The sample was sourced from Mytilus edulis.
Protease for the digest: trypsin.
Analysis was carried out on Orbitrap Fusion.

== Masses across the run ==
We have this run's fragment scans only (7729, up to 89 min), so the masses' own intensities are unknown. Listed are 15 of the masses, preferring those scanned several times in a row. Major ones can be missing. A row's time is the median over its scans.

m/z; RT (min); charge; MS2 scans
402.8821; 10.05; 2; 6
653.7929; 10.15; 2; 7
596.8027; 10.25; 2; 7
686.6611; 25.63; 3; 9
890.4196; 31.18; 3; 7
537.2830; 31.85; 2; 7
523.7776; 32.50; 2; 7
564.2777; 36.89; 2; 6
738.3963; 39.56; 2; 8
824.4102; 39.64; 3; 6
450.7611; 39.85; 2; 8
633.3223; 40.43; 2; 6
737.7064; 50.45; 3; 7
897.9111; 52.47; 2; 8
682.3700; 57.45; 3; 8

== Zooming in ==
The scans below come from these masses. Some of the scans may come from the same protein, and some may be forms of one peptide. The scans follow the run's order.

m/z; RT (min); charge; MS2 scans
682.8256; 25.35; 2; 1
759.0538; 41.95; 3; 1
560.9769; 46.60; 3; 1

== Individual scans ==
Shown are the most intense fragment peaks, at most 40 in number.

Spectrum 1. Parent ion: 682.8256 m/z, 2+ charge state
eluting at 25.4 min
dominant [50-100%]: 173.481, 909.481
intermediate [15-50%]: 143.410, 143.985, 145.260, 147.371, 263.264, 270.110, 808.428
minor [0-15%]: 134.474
Leading candidate: GPDGETGPQGPAGPK
Match confidence: 60%
What each peak is:
- y9, 808.428
- y10, 909.481
- b3, 270.110

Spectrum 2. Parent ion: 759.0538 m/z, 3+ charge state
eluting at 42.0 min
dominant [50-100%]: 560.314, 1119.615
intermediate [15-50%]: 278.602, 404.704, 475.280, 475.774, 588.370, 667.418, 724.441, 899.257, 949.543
Leading candidate: unidentified

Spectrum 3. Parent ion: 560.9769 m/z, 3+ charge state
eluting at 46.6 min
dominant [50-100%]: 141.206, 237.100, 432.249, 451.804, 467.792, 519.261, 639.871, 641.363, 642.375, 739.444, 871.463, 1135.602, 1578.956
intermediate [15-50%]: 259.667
Leading candidate: unknown

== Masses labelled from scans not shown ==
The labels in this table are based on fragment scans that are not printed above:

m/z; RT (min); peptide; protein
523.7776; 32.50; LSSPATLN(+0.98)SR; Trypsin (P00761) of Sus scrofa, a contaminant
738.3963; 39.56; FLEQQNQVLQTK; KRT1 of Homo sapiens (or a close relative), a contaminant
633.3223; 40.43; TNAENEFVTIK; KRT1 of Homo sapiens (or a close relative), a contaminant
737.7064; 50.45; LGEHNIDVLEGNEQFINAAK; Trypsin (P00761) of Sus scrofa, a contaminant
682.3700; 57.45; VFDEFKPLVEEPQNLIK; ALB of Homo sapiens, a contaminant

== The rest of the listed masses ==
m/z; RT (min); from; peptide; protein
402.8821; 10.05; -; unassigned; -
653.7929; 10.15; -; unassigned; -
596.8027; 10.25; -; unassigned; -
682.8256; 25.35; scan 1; GPDGETGPQGPAGPK (uncertain); preCol-D, if the peptide is right
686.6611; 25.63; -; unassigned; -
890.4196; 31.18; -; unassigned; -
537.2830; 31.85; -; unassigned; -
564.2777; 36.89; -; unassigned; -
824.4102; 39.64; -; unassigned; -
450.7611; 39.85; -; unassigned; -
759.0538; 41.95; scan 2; unassigned; -
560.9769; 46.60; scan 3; unassigned; -
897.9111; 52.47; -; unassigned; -